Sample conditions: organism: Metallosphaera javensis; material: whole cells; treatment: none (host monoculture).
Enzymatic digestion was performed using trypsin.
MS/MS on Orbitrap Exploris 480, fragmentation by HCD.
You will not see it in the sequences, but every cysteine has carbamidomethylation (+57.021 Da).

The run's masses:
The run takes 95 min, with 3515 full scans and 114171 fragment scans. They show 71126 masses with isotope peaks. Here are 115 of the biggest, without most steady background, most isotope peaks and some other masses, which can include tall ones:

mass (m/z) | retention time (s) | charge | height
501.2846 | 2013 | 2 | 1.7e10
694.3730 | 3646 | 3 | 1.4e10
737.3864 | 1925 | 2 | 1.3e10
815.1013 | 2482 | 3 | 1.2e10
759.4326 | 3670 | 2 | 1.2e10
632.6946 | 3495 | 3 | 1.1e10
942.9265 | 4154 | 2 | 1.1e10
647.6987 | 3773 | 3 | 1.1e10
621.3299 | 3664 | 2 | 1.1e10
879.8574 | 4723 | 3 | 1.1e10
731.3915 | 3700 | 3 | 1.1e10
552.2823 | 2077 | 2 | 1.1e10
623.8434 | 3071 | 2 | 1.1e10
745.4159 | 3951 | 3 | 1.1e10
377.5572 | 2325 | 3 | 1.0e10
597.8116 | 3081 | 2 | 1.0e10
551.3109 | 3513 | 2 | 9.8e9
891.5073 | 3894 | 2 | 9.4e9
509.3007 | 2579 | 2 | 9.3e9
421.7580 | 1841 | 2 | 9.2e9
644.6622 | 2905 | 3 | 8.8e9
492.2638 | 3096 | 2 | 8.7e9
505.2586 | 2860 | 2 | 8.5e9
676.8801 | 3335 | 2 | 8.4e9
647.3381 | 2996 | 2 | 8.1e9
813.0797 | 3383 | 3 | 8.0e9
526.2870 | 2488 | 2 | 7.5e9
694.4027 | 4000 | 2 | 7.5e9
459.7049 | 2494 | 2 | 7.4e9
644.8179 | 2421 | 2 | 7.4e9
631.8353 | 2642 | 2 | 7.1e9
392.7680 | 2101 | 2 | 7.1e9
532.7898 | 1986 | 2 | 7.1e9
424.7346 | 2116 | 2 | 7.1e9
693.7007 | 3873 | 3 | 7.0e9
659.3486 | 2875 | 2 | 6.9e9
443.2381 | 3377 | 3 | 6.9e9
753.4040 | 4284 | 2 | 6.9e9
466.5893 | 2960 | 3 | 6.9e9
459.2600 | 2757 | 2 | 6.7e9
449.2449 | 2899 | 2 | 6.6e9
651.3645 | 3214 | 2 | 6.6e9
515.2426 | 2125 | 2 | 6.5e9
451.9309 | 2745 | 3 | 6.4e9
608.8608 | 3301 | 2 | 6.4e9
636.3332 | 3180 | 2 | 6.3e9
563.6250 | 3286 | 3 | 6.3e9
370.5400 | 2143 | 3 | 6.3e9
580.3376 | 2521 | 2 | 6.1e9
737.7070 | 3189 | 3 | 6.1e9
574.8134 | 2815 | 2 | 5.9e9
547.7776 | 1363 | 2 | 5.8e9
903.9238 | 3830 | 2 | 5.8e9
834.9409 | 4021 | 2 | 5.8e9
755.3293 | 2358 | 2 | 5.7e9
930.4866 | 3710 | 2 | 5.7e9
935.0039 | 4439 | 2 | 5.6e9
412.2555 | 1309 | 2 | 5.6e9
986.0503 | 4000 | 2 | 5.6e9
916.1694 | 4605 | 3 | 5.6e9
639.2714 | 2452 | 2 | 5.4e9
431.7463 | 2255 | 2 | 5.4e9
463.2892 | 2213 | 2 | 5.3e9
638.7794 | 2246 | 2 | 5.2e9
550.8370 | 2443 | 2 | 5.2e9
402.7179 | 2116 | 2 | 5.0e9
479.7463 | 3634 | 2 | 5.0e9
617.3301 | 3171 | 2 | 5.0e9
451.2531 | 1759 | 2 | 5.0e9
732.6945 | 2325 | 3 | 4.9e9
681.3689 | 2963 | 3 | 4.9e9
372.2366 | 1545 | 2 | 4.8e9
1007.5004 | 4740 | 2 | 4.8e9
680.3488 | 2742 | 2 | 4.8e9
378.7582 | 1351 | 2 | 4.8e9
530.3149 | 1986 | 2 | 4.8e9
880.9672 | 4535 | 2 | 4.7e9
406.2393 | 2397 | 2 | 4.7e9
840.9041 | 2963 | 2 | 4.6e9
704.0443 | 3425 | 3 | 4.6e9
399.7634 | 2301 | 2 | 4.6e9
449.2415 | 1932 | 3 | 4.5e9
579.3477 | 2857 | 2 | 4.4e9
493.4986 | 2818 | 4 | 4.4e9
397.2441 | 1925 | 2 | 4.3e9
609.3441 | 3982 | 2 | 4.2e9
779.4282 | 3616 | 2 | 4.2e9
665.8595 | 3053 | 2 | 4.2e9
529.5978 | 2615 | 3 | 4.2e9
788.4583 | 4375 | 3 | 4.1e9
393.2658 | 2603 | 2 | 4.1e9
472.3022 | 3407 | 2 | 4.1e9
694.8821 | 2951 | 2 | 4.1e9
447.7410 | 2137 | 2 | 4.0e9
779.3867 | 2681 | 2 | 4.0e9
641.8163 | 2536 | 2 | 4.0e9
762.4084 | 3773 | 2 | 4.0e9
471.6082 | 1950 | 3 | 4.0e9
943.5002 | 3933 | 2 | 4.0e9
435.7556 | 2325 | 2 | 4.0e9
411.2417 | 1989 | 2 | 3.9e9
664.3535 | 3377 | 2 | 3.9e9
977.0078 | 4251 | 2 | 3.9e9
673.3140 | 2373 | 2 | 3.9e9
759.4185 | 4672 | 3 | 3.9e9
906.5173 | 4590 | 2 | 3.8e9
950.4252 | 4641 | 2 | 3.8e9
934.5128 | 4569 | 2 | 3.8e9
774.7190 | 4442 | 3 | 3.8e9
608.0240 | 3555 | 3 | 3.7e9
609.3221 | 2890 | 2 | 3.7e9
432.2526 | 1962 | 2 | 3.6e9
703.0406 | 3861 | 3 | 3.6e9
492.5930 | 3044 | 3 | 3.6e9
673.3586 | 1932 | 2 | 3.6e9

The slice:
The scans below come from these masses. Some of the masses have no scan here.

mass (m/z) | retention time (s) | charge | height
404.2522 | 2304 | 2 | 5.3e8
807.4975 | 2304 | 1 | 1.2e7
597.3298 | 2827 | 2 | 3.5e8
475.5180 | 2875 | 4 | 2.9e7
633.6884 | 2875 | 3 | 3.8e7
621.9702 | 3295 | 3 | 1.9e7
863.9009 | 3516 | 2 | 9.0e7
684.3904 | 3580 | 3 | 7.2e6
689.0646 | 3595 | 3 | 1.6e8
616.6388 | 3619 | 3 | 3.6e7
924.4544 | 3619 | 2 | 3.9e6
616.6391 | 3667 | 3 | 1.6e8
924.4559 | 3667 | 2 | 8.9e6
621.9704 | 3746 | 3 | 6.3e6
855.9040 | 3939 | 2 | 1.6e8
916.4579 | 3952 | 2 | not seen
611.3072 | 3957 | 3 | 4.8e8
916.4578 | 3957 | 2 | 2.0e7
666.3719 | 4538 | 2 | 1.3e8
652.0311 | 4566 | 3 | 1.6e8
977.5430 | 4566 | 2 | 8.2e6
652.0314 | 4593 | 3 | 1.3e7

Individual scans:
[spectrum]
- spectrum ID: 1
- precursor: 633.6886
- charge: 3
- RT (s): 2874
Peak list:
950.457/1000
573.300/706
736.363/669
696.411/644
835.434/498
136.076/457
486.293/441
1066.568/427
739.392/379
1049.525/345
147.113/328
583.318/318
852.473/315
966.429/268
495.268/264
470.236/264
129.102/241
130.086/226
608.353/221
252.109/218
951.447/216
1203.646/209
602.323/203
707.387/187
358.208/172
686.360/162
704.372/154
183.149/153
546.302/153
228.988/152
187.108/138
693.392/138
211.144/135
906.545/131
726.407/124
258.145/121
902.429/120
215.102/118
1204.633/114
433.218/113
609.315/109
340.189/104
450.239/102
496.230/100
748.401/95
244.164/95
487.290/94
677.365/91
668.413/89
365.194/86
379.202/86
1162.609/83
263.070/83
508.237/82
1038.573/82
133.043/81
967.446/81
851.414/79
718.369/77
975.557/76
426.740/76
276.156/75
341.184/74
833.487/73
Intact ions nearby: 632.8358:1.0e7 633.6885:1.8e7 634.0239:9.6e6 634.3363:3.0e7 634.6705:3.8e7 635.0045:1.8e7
Peptide: RTPDLLPLCHPIPLEK (99%)
Peak identities:
147.113 → y1
276.156 → y2
486.293 → y4
833.487 → y7
470.236 → b4
583.318 → b5
696.411 → b6
906.545 → b8
1066.568 → b9
1203.646 → b10
602.323 → b10^2+
707.387 → b12^2+
129.102 → y1-H2O
130.086 → y1-NH3
258.145 → y2-H2O
340.189 → b6-NH3^2+
668.413 → a6
1038.573 → a9
508.237 → int. PLCH
718.369 → int. PLCHPI
133.043 → C(cam) immonium

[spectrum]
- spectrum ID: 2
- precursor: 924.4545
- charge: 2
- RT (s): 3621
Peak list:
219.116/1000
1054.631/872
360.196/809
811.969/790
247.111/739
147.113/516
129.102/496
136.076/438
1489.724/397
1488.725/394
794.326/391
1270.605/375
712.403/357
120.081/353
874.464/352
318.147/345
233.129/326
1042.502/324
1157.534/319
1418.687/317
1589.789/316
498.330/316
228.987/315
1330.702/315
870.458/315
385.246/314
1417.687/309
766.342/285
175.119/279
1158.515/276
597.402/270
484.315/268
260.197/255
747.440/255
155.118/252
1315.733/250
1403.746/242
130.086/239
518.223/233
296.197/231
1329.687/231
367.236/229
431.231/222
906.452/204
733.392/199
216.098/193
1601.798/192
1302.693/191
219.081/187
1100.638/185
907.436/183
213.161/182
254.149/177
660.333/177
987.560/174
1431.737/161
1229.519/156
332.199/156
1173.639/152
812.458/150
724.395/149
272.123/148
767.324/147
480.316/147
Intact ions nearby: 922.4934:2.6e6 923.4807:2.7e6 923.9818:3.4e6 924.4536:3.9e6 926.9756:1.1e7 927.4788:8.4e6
Peptide: M(ox)VIAFLDGDHGGDMILK (99%)
Peak identities:
147.113 → y1
260.197 → y2
733.392 → y7
870.458 → y8
1042.502 → y10
1157.534 → y11
1270.605 → y12
1417.687 → y13
1488.725 → y14
1601.798 → y15
247.111 → b2
360.196 → b3
431.231 → b4
129.102 → y1-H2O
130.086 → y1-NH3
296.197 → b3-CH4SO
367.236 → b4-CH4SO
219.116 → a2
332.199 → a3
120.081 → F immonium
1418.687 → y13 M+1
1489.724 → y14 M+1

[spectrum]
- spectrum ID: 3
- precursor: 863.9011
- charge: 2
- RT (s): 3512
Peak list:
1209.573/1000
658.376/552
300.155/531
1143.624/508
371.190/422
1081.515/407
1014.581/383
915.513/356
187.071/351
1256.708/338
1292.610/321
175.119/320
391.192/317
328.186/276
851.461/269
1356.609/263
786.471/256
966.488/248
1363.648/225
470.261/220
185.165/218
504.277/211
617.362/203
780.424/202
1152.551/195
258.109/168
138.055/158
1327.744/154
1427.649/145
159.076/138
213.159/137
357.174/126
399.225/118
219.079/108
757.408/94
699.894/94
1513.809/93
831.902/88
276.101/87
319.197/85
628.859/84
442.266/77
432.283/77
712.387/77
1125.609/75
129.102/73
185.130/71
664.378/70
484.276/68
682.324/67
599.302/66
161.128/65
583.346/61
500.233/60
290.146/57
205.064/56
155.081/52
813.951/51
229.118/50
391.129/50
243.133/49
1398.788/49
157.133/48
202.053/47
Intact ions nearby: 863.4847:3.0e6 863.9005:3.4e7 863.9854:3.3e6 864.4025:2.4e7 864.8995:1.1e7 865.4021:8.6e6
Peptide: DALAM(ox)GADDAYLITDR (99%)
Peak identities:
175.119 → y1
290.146 → y2
391.192 → y3
504.277 → y4
617.362 → y5
780.424 → y6
851.461 → y7
966.488 → y8
1081.515 → y9
1152.551 → y10
1209.573 → y11
1356.609 → y12
1427.649 → y13
187.071 → b2
300.155 → b3
371.190 → b4
1292.610 → y12-CH4SO
1363.648 → y13-CH4SO
159.076 → a2
831.902 → parent-CH4SO^2+
157.133 → int. AL-CO
185.130 → int. AL
205.064 → int. M(ox)G
219.079 → int. AM(ox)
276.101 → int. AM(ox)G
391.129 → int. M(ox)GAD

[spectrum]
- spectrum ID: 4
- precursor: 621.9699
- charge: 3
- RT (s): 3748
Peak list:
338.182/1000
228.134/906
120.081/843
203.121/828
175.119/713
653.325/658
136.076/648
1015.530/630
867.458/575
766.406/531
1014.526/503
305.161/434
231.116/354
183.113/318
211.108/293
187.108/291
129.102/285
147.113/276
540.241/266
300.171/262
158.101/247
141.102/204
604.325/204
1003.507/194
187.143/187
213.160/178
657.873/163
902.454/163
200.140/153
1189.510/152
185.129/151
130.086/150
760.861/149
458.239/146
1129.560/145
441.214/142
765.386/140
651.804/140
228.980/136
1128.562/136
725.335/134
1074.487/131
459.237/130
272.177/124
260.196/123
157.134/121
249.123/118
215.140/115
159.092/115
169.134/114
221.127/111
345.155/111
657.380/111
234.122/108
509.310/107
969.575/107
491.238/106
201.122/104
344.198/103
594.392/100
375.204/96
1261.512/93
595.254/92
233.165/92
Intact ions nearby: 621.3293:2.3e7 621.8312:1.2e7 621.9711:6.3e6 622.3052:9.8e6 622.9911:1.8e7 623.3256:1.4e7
Peptide: MVIAFLDGDHGGDM(diox)ILK (85%); or another sequence or form (15%)
Peak identities:
147.113 → y1
260.196 → y2
187.143 → y3^2+
765.386 → y7
902.454 → y8
1074.487 → y10
1189.510 → y11
595.254 → y11^2+
651.804 → y12^2+
725.335 → y13^2+
760.861 → y14^2+
231.116 → b2
344.198 → b3
129.102 → y1-H2O
130.086 → y1-NH3
657.380 → b6-H2O
203.121 → a2
120.081 → F immonium

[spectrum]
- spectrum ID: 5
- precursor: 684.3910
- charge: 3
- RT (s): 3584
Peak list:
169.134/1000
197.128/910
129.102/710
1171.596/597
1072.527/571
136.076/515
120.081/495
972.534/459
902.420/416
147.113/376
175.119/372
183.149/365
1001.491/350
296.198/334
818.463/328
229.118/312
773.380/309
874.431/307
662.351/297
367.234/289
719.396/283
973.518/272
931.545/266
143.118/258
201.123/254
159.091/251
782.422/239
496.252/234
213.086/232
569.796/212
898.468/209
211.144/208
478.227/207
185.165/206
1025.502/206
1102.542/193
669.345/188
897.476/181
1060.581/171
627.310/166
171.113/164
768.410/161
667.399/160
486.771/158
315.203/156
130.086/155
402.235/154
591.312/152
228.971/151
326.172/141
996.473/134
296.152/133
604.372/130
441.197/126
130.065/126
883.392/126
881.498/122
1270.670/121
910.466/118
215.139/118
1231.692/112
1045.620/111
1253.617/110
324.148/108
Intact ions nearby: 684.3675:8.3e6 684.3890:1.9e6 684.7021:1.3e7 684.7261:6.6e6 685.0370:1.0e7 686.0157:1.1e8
Peptide: LPLDTEIVVVPLKEEKTQ (55%); or another sequence or form (45%)
Peak identities:
972.534 → y8
486.771 → y8^2+
211.144 → b2
669.345 → b6
782.422 → b7
881.498 → b8
183.149 → a2

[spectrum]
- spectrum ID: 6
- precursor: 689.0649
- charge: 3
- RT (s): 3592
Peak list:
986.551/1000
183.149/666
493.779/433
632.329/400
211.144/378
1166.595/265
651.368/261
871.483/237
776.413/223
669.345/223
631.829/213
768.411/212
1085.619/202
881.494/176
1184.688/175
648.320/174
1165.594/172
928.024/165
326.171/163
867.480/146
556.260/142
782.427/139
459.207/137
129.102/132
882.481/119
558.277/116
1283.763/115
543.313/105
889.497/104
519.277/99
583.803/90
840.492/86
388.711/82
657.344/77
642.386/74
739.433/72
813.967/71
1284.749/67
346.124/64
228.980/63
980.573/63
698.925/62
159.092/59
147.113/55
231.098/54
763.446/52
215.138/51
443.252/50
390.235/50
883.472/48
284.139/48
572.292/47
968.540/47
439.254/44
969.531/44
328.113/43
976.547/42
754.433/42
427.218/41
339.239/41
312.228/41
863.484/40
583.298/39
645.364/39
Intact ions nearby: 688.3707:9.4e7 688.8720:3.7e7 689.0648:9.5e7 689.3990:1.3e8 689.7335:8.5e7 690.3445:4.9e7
Peptide: LPLDTEIVVVPLKEEK(me)TQ (85%); or another sequence or form (15%)
Peak identities:
390.235 → y3
519.277 → y4
648.320 → y5
776.413 → y6
388.711 → y6^2+
889.497 → y7
986.551 → y8
493.779 → y8^2+
1085.619 → y9
543.313 → y9^2+
1184.688 → y10
1283.763 → y11
642.386 → y11^2+
698.925 → y12^2+
763.446 → y13^2+
813.967 → y14^2+
871.483 → y15^2+
928.024 → y16^2+
976.547 → y17^2+
651.368 → y17^3+
211.144 → b2
439.254 → b4
669.345 → b6
782.427 → b7
881.494 → b8
980.573 → b9
231.098 → y2-NH3
968.540 → y8-H2O
969.531 → y8-NH3
754.433 → y13-H2O^2+
863.484 → b8-H2O
183.149 → a2
312.228 → int. IVV
326.171 → int. PLD
328.113 → int. DTE-H2O
339.239 → int. PLK
346.124 → int. DTE
427.218 → int. PLDT
443.252 → int. TEIV
459.207 → int. LDTE
556.260 → int. PLDTE
739.433 → int. PLKEEK(me)

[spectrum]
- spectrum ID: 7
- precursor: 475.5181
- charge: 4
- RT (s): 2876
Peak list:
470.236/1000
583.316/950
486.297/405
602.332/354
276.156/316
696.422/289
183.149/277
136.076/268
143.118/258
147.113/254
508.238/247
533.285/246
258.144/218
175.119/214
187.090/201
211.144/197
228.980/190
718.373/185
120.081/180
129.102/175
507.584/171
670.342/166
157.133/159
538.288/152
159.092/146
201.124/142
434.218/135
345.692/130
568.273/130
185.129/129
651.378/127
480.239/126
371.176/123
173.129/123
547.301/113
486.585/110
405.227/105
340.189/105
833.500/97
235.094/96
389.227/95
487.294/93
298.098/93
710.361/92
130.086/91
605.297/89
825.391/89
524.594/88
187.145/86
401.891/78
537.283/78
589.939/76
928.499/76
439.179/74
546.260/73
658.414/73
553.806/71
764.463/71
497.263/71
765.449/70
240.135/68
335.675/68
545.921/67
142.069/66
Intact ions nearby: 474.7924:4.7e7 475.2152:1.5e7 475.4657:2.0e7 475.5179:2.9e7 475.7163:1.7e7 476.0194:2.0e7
The same neutral mass as scan 1, in a different charge state and at about the same time. The peaks in common include scan 1's b4, b5, y1, y2 and y4.
Peptide: RTPDLLPLCHPIPLEK (99%)
Peak identities:
147.113 → y1
276.156 → y2
486.297 → y4
696.422 → y6
497.263 → y8^2+
553.806 → y9^2+
602.332 → y10^2+
401.891 → y10^3+
470.236 → b4
583.316 → b5
129.102 → y1-H2O
130.086 → y1-NH3
258.144 → y2-H2O
340.189 → b6-NH3^2+
371.176 → int. PLC
718.373 → int. PLCHPI

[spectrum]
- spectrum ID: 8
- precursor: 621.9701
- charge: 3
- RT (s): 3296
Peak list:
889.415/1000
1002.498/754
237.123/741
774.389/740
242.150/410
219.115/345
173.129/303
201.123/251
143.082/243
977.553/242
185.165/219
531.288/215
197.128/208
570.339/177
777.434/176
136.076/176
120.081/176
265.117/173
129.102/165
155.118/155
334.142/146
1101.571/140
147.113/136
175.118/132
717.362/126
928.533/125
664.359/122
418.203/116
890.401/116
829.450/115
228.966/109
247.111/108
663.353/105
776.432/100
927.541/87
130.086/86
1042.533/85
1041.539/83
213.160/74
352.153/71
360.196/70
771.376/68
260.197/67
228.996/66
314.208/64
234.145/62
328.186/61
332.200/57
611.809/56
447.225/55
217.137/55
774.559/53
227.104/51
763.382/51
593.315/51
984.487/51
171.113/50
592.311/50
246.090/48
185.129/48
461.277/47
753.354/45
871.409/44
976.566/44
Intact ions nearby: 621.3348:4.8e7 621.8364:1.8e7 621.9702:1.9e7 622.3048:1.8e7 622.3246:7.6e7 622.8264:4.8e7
Against scan 2, the neutral mass is about 15.99 Da heavier. Recurring here: that scan's b2, b3, y1 and y2.
Peptide: M(ox)VIAFLDGDHGGDM(ox)ILK (90%)
Peak identities:
147.113 → y1
260.197 → y2
247.111 → b2
360.196 → b3
129.102 → y1-H2O
130.086 → y1-NH3
219.115 → a2
332.200 → a3
120.081 → F immonium

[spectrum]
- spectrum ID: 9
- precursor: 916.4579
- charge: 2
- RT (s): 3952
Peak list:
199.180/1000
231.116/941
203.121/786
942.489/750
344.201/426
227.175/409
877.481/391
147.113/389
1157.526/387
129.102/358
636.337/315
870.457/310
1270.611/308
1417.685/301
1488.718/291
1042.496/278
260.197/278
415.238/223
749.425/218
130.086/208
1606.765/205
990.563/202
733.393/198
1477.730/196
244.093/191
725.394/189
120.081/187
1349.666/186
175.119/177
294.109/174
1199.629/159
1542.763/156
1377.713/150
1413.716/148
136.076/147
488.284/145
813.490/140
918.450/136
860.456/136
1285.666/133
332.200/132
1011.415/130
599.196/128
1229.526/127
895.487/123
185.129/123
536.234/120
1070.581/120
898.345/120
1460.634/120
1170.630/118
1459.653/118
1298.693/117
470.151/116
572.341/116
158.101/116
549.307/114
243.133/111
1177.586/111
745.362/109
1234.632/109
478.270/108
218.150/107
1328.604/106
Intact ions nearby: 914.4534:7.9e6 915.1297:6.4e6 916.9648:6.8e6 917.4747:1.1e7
Relative to scan 2, the neutral mass is about 15.99 Da lighter. Shared peaks include that scan's y2, y7, y8, y10, y11, y12, y13 and y14. Shifted by that mass: scan 2's b2 to 231.116, b3 to 344.201, b4 to 415.238.
Peptide: MVIAFLDGDHGGDMILK (99%)
Peak identities:
147.113 → y1
260.197 → y2
733.393 → y7
870.457 → y8
1042.496 → y10
1157.526 → y11
1270.611 → y12
1417.685 → y13
1488.718 → y14
231.116 → b2
344.201 → b3
415.238 → b4
1328.604 → b13
129.102 → y1-H2O
130.086 → y1-NH3
203.121 → a2
332.200 → int. IAF
120.081 → F immonium

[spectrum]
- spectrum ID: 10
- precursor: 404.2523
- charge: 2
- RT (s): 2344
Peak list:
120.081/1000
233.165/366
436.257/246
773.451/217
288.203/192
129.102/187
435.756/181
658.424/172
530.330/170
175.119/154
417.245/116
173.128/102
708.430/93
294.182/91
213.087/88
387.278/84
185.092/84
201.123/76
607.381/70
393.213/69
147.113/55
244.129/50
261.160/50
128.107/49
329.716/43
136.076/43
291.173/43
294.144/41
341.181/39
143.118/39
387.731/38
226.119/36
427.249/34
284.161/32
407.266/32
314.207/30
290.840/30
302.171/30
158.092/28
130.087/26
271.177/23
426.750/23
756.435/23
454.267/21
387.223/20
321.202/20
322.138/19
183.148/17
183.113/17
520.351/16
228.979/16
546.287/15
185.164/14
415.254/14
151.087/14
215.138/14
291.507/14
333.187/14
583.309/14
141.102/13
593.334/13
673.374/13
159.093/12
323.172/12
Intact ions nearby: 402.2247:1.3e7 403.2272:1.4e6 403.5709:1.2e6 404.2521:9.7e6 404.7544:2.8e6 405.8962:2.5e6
Peptide: VTSLIFK (95%)
Peak identities:
147.113 → y1
294.182 → y2
407.266 → y3
520.351 → y4
607.381 → y5
708.430 → y6
201.123 → b2
129.102 → y1-H2O
130.087 → y1-NH3
183.113 → b2-H2O
173.128 → a2
284.161 → int. TSL-H2O
302.171 → int. TSL
314.207 → int. SLI
415.254 → int. TSLI
120.081 → F immonium

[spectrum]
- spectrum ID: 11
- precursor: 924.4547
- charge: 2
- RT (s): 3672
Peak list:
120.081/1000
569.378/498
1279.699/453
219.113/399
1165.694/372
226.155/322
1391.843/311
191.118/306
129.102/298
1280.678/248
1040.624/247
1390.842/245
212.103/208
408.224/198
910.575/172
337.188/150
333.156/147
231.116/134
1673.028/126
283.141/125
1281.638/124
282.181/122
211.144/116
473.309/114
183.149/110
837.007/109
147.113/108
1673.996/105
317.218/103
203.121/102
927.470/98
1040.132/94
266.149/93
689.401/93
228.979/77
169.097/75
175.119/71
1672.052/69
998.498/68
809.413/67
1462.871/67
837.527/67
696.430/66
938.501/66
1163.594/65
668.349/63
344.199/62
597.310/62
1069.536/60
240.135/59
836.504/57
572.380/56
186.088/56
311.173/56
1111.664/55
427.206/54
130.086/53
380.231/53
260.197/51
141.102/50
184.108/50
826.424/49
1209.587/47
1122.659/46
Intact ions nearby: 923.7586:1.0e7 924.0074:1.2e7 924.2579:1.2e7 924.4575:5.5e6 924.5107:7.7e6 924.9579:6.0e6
Relative to scan 8, the neutral mass is about 15.99 Da lighter. The peaks in common include scan 8's y1 and y2. Moved by the same mass: that scan's b2 to 231.116, b3 to 344.199.
Peptide: MVIAFLDGDHGGDM(ox)ILK (90%)
Peak identities:
147.113 → y1
260.197 → y2
231.116 → b2
344.199 → b3
129.102 → y1-H2O
130.086 → y1-NH3
203.121 → a2
120.081 → F immonium

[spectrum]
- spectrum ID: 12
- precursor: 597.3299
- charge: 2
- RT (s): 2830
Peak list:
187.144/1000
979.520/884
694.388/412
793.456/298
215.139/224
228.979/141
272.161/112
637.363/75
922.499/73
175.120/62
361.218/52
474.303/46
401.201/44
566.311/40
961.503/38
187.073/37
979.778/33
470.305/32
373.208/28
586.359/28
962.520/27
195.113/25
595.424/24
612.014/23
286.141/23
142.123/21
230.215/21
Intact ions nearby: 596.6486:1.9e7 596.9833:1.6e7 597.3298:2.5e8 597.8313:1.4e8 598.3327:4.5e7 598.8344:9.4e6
Peptide: TLGEVGYLSVR (99%)
Peak identities:
175.120 → y1
361.218 → y3
474.303 → y4
637.363 → y5
694.388 → y6
793.456 → y7
922.499 → y8
979.520 → y9
215.139 → b2
272.161 → b3
401.201 → b4
961.503 → y9-H2O
187.144 → a2
373.208 → a4
187.073 → int. GE
286.141 → int. GEV

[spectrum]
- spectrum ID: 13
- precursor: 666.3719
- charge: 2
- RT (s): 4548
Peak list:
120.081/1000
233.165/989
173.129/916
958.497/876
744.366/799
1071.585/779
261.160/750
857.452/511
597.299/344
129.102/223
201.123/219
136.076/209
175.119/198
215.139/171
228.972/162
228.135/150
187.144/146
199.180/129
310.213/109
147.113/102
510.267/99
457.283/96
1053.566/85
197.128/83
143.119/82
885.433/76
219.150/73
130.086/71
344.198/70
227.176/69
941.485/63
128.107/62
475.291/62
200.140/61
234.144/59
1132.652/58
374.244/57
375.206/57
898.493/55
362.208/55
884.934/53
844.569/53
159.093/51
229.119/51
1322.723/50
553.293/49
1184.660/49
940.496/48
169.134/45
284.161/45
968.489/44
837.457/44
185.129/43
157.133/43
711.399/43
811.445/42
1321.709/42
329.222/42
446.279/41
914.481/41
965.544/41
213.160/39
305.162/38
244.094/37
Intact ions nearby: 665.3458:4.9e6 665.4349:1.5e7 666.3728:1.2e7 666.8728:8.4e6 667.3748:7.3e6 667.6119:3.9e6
Peptide: FLLTLFSSTFR (99%)
Peak identities:
175.119 → y1
510.267 → y4
597.299 → y5
744.366 → y6
857.452 → y7
958.497 → y8
1071.585 → y9
1184.660 → y10
261.160 → b2
374.244 → b3
475.291 → b4
305.162 → y2-NH3
940.496 → y8-H2O
1053.566 → y9-H2O
457.283 → b4-H2O
233.165 → a2
187.144 → int. LT-CO
197.128 → int. LT-H2O
199.180 → int. LL-CO
215.139 → int. LT
227.176 → int. LL
344.198 → int. TLF-H2O
362.208 → int. TLF
120.081 → F immonium

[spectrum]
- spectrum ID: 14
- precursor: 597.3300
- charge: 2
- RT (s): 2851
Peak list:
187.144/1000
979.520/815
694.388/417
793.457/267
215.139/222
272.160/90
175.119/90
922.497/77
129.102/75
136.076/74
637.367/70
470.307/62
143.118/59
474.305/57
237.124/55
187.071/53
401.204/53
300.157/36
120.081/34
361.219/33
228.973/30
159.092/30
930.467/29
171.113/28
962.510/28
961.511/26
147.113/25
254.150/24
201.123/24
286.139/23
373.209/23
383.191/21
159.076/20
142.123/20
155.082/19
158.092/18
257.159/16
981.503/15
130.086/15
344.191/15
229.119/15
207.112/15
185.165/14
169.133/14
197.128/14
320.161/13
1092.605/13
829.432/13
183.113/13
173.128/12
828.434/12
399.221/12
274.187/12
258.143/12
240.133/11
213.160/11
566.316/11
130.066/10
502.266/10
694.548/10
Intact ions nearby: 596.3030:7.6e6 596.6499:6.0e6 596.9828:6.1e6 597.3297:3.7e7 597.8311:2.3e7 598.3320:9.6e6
The same precursor as scan 12 and at about the same time. Recurring here: that scan's y1, y3, y4, y5, y6, y7, y8 and y9.
Peptide: TLGEVGYLSVR (99%)
Peak identities:
175.119 → y1
274.187 → y2
361.219 → y3
474.305 → y4
637.367 → y5
694.388 → y6
793.457 → y7
922.497 → y8
979.520 → y9
1092.605 → y10
215.139 → b2
272.160 → b3
401.204 → b4
158.092 → y1-NH3
257.159 → y2-NH3
344.191 → y3-NH3
961.511 → y9-H2O
197.128 → b2-H2O
254.150 → b3-H2O
383.191 → b4-H2O
187.144 → a2
373.209 → a4
143.118 → int. LG-CO
159.076 → int. GE-CO
171.113 → int. LG
173.128 → int. LS-CO
183.113 → int. LS-H2O
187.071 → int. GE
201.123 → int. LS
229.119 → int. EV
286.139 → int. GEV
300.157 → int. LGE
320.161 → int. VGY
399.221 → int. LGEV
136.076 → Y immonium
962.510 → y9-H2O M+1

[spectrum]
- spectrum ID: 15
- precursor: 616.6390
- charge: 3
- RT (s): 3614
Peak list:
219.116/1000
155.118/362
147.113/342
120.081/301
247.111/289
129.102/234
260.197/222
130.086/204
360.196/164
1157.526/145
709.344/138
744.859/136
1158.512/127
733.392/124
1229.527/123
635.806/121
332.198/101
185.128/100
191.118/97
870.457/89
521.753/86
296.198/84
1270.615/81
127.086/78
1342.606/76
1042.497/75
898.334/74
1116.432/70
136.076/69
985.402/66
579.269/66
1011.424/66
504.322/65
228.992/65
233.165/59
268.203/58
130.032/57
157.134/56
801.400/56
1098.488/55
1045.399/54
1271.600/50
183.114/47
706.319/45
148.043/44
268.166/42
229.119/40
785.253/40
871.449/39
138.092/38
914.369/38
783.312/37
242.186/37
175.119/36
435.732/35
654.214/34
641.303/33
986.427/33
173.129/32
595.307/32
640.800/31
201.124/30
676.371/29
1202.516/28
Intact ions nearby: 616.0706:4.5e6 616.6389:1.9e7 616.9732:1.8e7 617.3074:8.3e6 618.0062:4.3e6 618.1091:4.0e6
Same neutral mass as scan 2, in a different charge state and at about the same time. Recurring here: that scan's b3, y1, y2, y7, y8, y10, y11 and y12.
Peptide: M(ox)VIAFLDGDHGGDMILK (99%)
Peak identities:
147.113 → y1
260.197 → y2
504.322 → y4
676.371 → y6
733.392 → y7
870.457 → y8
435.732 → y8^2+
1042.497 → y10
521.753 → y10^2+
1157.526 → y11
579.269 → y11^2+
1270.615 → y12
635.806 → y12^2+
709.344 → y13^2+
744.859 → y14^2+
801.400 → y15^2+
247.111 → b2
360.196 → b3
129.102 → y1-H2O
130.086 → y1-NH3
242.186 → y2-H2O
183.114 → b2-CH4SO
296.198 → b3-CH4SO
219.116 → a2
332.198 → a3
595.307 → parent-CH4SO^3+
157.134 → int. IA-CO
185.128 → int. IA
201.124 → int. LD-CO
229.119 → int. LD
120.081 → F immonium

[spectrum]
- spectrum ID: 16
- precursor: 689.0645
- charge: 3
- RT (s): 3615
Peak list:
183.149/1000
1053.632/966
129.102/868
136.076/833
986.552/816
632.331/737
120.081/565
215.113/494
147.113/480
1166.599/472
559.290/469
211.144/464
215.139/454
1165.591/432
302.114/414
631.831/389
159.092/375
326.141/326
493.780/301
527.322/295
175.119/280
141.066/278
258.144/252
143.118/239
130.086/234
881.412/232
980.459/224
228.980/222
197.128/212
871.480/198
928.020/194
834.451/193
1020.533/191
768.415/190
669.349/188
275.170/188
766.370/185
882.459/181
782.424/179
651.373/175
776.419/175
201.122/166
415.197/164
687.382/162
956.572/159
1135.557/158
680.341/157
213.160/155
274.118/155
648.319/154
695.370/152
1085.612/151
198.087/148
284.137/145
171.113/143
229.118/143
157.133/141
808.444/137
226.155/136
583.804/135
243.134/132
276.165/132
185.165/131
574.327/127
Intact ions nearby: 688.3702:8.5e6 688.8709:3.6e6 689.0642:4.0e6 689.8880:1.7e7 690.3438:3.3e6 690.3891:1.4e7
Peptide: LPLDTEIVVVPLKEEK(me)TQ (25%); or LPLDTEIVVVPLKEE(me)KTQ (5%); or LPLDTEIVVVPLKE(me)EKTQ (5%); or another sequence or form (65%)
The doubt is over which residue is modified.
Peak identities (top candidate):
648.319 → y5
776.419 → y6
986.552 → y8
493.780 → y8^2+
1085.612 → y9
871.480 → y15^2+
928.020 → y16^2+
651.373 → y17^3+
211.144 → b2
669.349 → b6
782.424 → b7
183.149 → a2

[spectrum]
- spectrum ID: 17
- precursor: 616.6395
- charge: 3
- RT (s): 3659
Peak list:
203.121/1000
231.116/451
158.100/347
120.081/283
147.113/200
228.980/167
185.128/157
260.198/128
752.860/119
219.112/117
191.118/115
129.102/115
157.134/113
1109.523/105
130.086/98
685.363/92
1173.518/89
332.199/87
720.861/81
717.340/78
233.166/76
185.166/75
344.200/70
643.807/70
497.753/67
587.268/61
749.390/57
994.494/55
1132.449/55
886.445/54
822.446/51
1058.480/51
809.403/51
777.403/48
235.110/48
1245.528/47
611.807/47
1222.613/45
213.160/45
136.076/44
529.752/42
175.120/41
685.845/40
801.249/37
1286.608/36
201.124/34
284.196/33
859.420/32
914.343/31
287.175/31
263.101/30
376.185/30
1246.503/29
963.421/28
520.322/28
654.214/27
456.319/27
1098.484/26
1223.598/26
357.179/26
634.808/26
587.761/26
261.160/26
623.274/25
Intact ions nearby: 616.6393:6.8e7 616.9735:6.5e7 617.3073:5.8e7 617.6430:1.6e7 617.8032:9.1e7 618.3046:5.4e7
Same neutral mass as scan 11, at another charge and at about the same time. Shared peaks include that scan's b2, b3, y1 and y2.
Peptide: MVIAFLDGDHGGDM(ox)ILK (99%)
Peak identities:
147.113 → y1
260.198 → y2
520.322 → y4
749.390 → y7
886.445 → y8
1058.480 → y10
529.752 → y10^2+
1173.518 → y11
587.268 → y11^2+
1286.608 → y12
643.807 → y12^2+
717.340 → y13^2+
752.860 → y14^2+
809.403 → y15^2+
231.116 → b2
344.200 → b3
129.102 → y1-H2O
130.086 → y1-NH3
456.319 → y4-CH4SO
822.446 → y8-CH4SO
994.494 → y10-CH4SO
497.753 → y10-CH4SO^2+
1109.523 → y11-CH4SO
1222.613 → y12-CH4SO
611.807 → y12-CH4SO^2+
634.808 → y12-H2O^2+
720.861 → y14-CH4SO^2+
777.403 → y15-CH4SO^2+
203.121 → a2
157.134 → int. IA-CO
185.128 → int. IA
185.166 → int. VI-CO
191.118 → int. AF-CO
213.160 → int. VI
219.112 → int. AF
233.166 → int. FL-CO
261.160 → int. FL
284.196 → int. VIA
332.199 → int. IAF
376.185 → int. FLD
120.081 → F immonium

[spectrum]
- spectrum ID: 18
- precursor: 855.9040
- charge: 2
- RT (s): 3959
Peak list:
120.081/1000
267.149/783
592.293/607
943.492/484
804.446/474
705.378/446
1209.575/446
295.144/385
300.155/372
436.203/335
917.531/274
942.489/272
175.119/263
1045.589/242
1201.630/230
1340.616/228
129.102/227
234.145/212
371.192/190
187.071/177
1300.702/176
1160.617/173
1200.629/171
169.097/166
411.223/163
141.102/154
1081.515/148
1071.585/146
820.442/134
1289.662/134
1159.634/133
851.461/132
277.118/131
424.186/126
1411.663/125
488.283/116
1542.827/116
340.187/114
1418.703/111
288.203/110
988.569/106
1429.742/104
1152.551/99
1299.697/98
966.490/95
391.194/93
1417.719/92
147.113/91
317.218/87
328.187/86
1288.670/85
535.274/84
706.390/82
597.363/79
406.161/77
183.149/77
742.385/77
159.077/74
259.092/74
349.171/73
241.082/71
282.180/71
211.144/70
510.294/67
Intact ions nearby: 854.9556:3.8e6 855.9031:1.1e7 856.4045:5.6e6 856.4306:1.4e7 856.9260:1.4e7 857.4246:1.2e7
Compared with scan 3, this peptide measures about 15.99 Da lighter. The peaks in common include that scan's b4, y1, y3, y7, y8, y9, y10 and y11. Moved by the same mass: that scan's y12 to 1340.616, y13 to 1411.663.
Peptide: DALAMGADDAYLITDR (99%)
Peak identities:
175.119 → y1
391.194 → y3
851.461 → y7
966.490 → y8
1081.515 → y9
1152.551 → y10
1209.575 → y11
1340.616 → y12
1411.663 → y13
187.071 → b2
300.155 → b3
371.192 → b4
159.077 → a2
Probable co-eluting peptide: FFEENGAIVIGVSDSK/2 at m/z 856.43, with y1 147.113, y2 234.145, b2 295.144, y3 349.171, b3 424.186, y4 436.203, y5 535.274, y6 592.293, y7 705.378, y8 804.446, y9 917.531, y10 988.569, y11 1045.589, y12 1159.634, y13 1288.670, y14 1417.719

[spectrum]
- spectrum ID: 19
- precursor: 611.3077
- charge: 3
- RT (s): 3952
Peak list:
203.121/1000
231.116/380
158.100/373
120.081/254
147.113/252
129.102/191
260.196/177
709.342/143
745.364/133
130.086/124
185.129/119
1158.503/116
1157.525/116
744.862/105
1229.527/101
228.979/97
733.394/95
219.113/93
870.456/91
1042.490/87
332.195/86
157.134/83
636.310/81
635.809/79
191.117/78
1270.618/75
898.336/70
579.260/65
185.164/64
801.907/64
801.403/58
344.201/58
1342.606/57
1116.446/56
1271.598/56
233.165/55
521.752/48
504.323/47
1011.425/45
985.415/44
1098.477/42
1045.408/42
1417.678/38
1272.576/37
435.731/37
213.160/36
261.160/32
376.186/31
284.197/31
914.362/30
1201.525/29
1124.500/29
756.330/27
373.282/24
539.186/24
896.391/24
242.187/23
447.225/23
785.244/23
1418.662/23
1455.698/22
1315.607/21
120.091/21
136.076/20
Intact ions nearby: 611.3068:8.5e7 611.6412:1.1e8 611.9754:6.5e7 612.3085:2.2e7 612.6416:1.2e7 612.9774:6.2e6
The same neutral mass as scan 9, in a different charge state and at about the same time. Shared peaks include scan 9's y1, y2, y7, y8, y10, y11, y12 and y13.
Peptide: MVIAFLDGDHGGDMILK (99%)
Peak identities:
147.113 → y1
260.196 → y2
373.282 → y3
504.323 → y4
733.394 → y7
870.456 → y8
435.731 → y8^2+
1042.490 → y10
521.752 → y10^2+
1157.525 → y11
579.260 → y11^2+
1270.618 → y12
635.809 → y12^2+
1417.678 → y13
709.342 → y13^2+
744.862 → y14^2+
801.403 → y15^2+
231.116 → b2
344.201 → b3
129.102 → y1-H2O
130.086 → y1-NH3
242.187 → y2-H2O
203.121 → a2
157.134 → int. IA-CO
185.129 → int. IA
185.164 → int. VI-CO
191.117 → int. AF-CO
213.160 → int. VI
219.113 → int. AF
233.165 → int. FL-CO
261.160 → int. FL
284.197 → int. VIA
332.195 → int. IAF
376.186 → int. FLD
447.225 → int. AFLD
120.081 → F immonium
636.310 → y12^2+ M+1
745.364 → y14^2+ M+1
801.907 → y15^2+ M+1

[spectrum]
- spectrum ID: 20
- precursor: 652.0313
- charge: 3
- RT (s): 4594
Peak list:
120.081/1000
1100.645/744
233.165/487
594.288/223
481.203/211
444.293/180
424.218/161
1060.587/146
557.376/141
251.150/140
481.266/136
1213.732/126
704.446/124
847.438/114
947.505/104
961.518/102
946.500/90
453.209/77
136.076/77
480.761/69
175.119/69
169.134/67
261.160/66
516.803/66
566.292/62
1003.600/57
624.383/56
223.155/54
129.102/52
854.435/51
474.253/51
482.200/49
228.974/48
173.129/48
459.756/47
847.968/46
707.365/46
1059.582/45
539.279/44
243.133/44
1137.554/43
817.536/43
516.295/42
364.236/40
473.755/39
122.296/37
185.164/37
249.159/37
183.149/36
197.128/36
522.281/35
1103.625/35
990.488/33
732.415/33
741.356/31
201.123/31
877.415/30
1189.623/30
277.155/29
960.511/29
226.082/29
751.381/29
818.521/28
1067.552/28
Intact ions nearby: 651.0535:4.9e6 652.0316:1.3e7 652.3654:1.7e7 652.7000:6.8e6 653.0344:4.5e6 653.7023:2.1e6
Peptide: FIDDIHLPGELFLGVIR (99%)
Peak identities:
175.119 → y1
444.293 → y4
557.376 → y5
704.446 → y6
817.536 → y7
1003.600 → y9
1100.645 → y10
1213.732 → y11
261.160 → b2
741.356 → b6
854.435 → b7
1137.554 → b10
233.165 → a2
223.155 → int. IH-CO
243.133 → int. EL
251.150 → int. IH
364.236 → int. IHL
481.203 → int. DDIH
120.081 → F immonium

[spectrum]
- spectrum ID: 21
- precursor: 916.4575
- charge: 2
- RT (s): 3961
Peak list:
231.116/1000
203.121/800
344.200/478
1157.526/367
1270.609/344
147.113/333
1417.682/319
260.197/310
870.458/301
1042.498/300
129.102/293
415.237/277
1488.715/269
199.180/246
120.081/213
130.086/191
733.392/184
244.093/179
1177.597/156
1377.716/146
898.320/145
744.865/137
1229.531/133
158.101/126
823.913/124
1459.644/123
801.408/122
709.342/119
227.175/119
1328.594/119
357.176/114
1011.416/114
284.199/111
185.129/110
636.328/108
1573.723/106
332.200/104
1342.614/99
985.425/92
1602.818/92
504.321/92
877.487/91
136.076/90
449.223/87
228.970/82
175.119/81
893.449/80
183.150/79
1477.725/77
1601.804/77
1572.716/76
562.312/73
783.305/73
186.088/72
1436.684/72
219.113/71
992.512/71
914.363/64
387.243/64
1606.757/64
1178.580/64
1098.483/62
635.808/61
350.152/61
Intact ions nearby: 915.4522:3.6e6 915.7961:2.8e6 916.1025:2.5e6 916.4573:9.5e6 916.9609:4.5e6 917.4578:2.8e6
The same precursor as scan 9 and at about the same time. Shared peaks include that scan's y2, y7, y8, y10, y11, y12, y13 and y14.
Peptide: MVIAFLDGDHGGDMILK (99%)
Peak identities:
147.113 → y1
260.197 → y2
504.321 → y4
733.392 → y7
870.458 → y8
1042.498 → y10
1157.526 → y11
1270.609 → y12
635.808 → y12^2+
1417.682 → y13
709.342 → y13^2+
1488.715 → y14
744.865 → y14^2+
1601.804 → y15
801.408 → y15^2+
231.116 → b2
344.200 → b3
415.237 → b4
562.312 → b5
1328.594 → b13
1459.644 → b14
1572.716 → b15
129.102 → y1-H2O
130.086 → y1-NH3
203.121 → a2
387.243 → a4
185.129 → int. IA
199.180 → int. IL-CO
219.113 → int. AF
227.175 → int. IL
284.199 → int. VIA
332.200 → int. IAF
120.081 → F immonium
1573.723 → b15 M+1
1602.818 → y15 M+1

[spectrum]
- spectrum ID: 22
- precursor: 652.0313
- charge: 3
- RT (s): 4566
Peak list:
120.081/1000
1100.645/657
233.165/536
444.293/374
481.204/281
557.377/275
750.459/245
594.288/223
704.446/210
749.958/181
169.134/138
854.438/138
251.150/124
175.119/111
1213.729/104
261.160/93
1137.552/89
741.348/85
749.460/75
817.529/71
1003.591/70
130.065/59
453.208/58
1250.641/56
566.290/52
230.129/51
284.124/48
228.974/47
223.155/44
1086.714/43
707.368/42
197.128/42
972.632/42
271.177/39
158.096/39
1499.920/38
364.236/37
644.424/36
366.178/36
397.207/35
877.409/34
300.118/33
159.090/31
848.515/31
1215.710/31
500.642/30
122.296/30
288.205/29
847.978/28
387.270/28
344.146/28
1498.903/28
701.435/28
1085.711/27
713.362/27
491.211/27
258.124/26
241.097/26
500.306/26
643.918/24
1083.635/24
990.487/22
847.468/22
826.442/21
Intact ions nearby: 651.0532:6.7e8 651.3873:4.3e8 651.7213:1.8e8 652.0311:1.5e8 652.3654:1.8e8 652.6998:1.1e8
The same precursor as scan 20 and at about the same time. Shared peaks include that scan's y1, y4, y5, y6, y7, y9, y10 and y11.
Peptide: FIDDIHLPGELFLGVIR (99%)
Peak identities:
175.119 → y1
288.205 → y2
387.270 → y3
444.293 → y4
557.377 → y5
704.446 → y6
817.529 → y7
1003.591 → y9
1100.645 → y10
1213.729 → y11
847.468 → y15^2+
261.160 → b2
491.211 → b4
741.348 → b6
854.438 → b7
1137.552 → b10
1250.641 → b11
271.177 → y2-NH3
233.165 → a2
713.362 → a6
826.442 → a7
223.155 → int. IH-CO
251.150 → int. IH
284.124 → int. PGE
344.146 → int. IDD
364.236 → int. IHL
366.178 → int. DIH
397.207 → int. LPGE
481.204 → int. DDIH
120.081 → F immonium

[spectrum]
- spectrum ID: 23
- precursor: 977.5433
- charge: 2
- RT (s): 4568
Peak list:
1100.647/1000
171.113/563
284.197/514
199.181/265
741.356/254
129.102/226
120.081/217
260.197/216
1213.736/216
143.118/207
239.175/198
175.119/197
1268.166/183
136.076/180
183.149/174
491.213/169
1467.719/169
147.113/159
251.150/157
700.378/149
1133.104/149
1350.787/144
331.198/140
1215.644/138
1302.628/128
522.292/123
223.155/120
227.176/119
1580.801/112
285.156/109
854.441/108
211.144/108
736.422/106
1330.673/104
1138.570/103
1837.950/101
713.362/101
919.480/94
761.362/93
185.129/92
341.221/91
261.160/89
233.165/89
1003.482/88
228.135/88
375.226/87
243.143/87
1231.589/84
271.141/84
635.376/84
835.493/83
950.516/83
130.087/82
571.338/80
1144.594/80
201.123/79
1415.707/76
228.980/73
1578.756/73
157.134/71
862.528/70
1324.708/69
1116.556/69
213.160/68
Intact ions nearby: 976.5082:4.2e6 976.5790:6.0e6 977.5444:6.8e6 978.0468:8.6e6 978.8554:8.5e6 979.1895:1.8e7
The same neutral mass as scan 20, in a different charge state and at about the same time. Recurring here: that scan's b2, b6, b7, y1, y10 and y11.
Peptide: FIDDIHLPGELFLGVIR (90%)
Peak identities:
175.119 → y1
1100.647 → y10
1213.736 → y11
1350.787 → y12
261.160 → b2
491.213 → b4
741.356 → b6
854.441 → b7
233.165 → a2
713.362 → a6
120.081 → F immonium

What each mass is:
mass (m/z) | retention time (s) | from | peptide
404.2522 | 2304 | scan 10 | VTSLIFK
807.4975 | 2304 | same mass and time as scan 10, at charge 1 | VTSLIFK
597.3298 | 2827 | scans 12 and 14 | TLGEVGYLSVR
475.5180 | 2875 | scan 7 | RTPDLLPLCHPIPLEK
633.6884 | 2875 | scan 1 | RTPDLLPLCHPIPLEK
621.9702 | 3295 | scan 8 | M(ox)VIAFLDGDHGGDM(ox)ILK
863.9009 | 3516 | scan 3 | DALAM(ox)GADDAYLITDR
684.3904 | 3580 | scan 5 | LPLDTEIVVVPLKEEKTQ (uncertain)
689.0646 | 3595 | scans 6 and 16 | LPLDTEIVVVPLKEEK(me)TQ
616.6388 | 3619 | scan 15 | M(ox)VIAFLDGDHGGDMILK
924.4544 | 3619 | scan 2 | M(ox)VIAFLDGDHGGDMILK
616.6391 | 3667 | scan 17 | MVIAFLDGDHGGDM(ox)ILK
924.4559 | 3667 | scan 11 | MVIAFLDGDHGGDM(ox)ILK
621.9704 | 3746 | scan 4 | MVIAFLDGDHGGDM(diox)ILK
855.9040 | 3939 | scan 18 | DALAMGADDAYLITDR
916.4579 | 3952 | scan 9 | MVIAFLDGDHGGDMILK
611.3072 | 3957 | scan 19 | MVIAFLDGDHGGDMILK
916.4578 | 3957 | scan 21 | MVIAFLDGDHGGDMILK
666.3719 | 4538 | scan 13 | FLLTLFSSTFR
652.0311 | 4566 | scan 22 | FIDDIHLPGELFLGVIR
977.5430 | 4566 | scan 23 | FIDDIHLPGELFLGVIR
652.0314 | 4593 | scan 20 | FIDDIHLPGELFLGVIR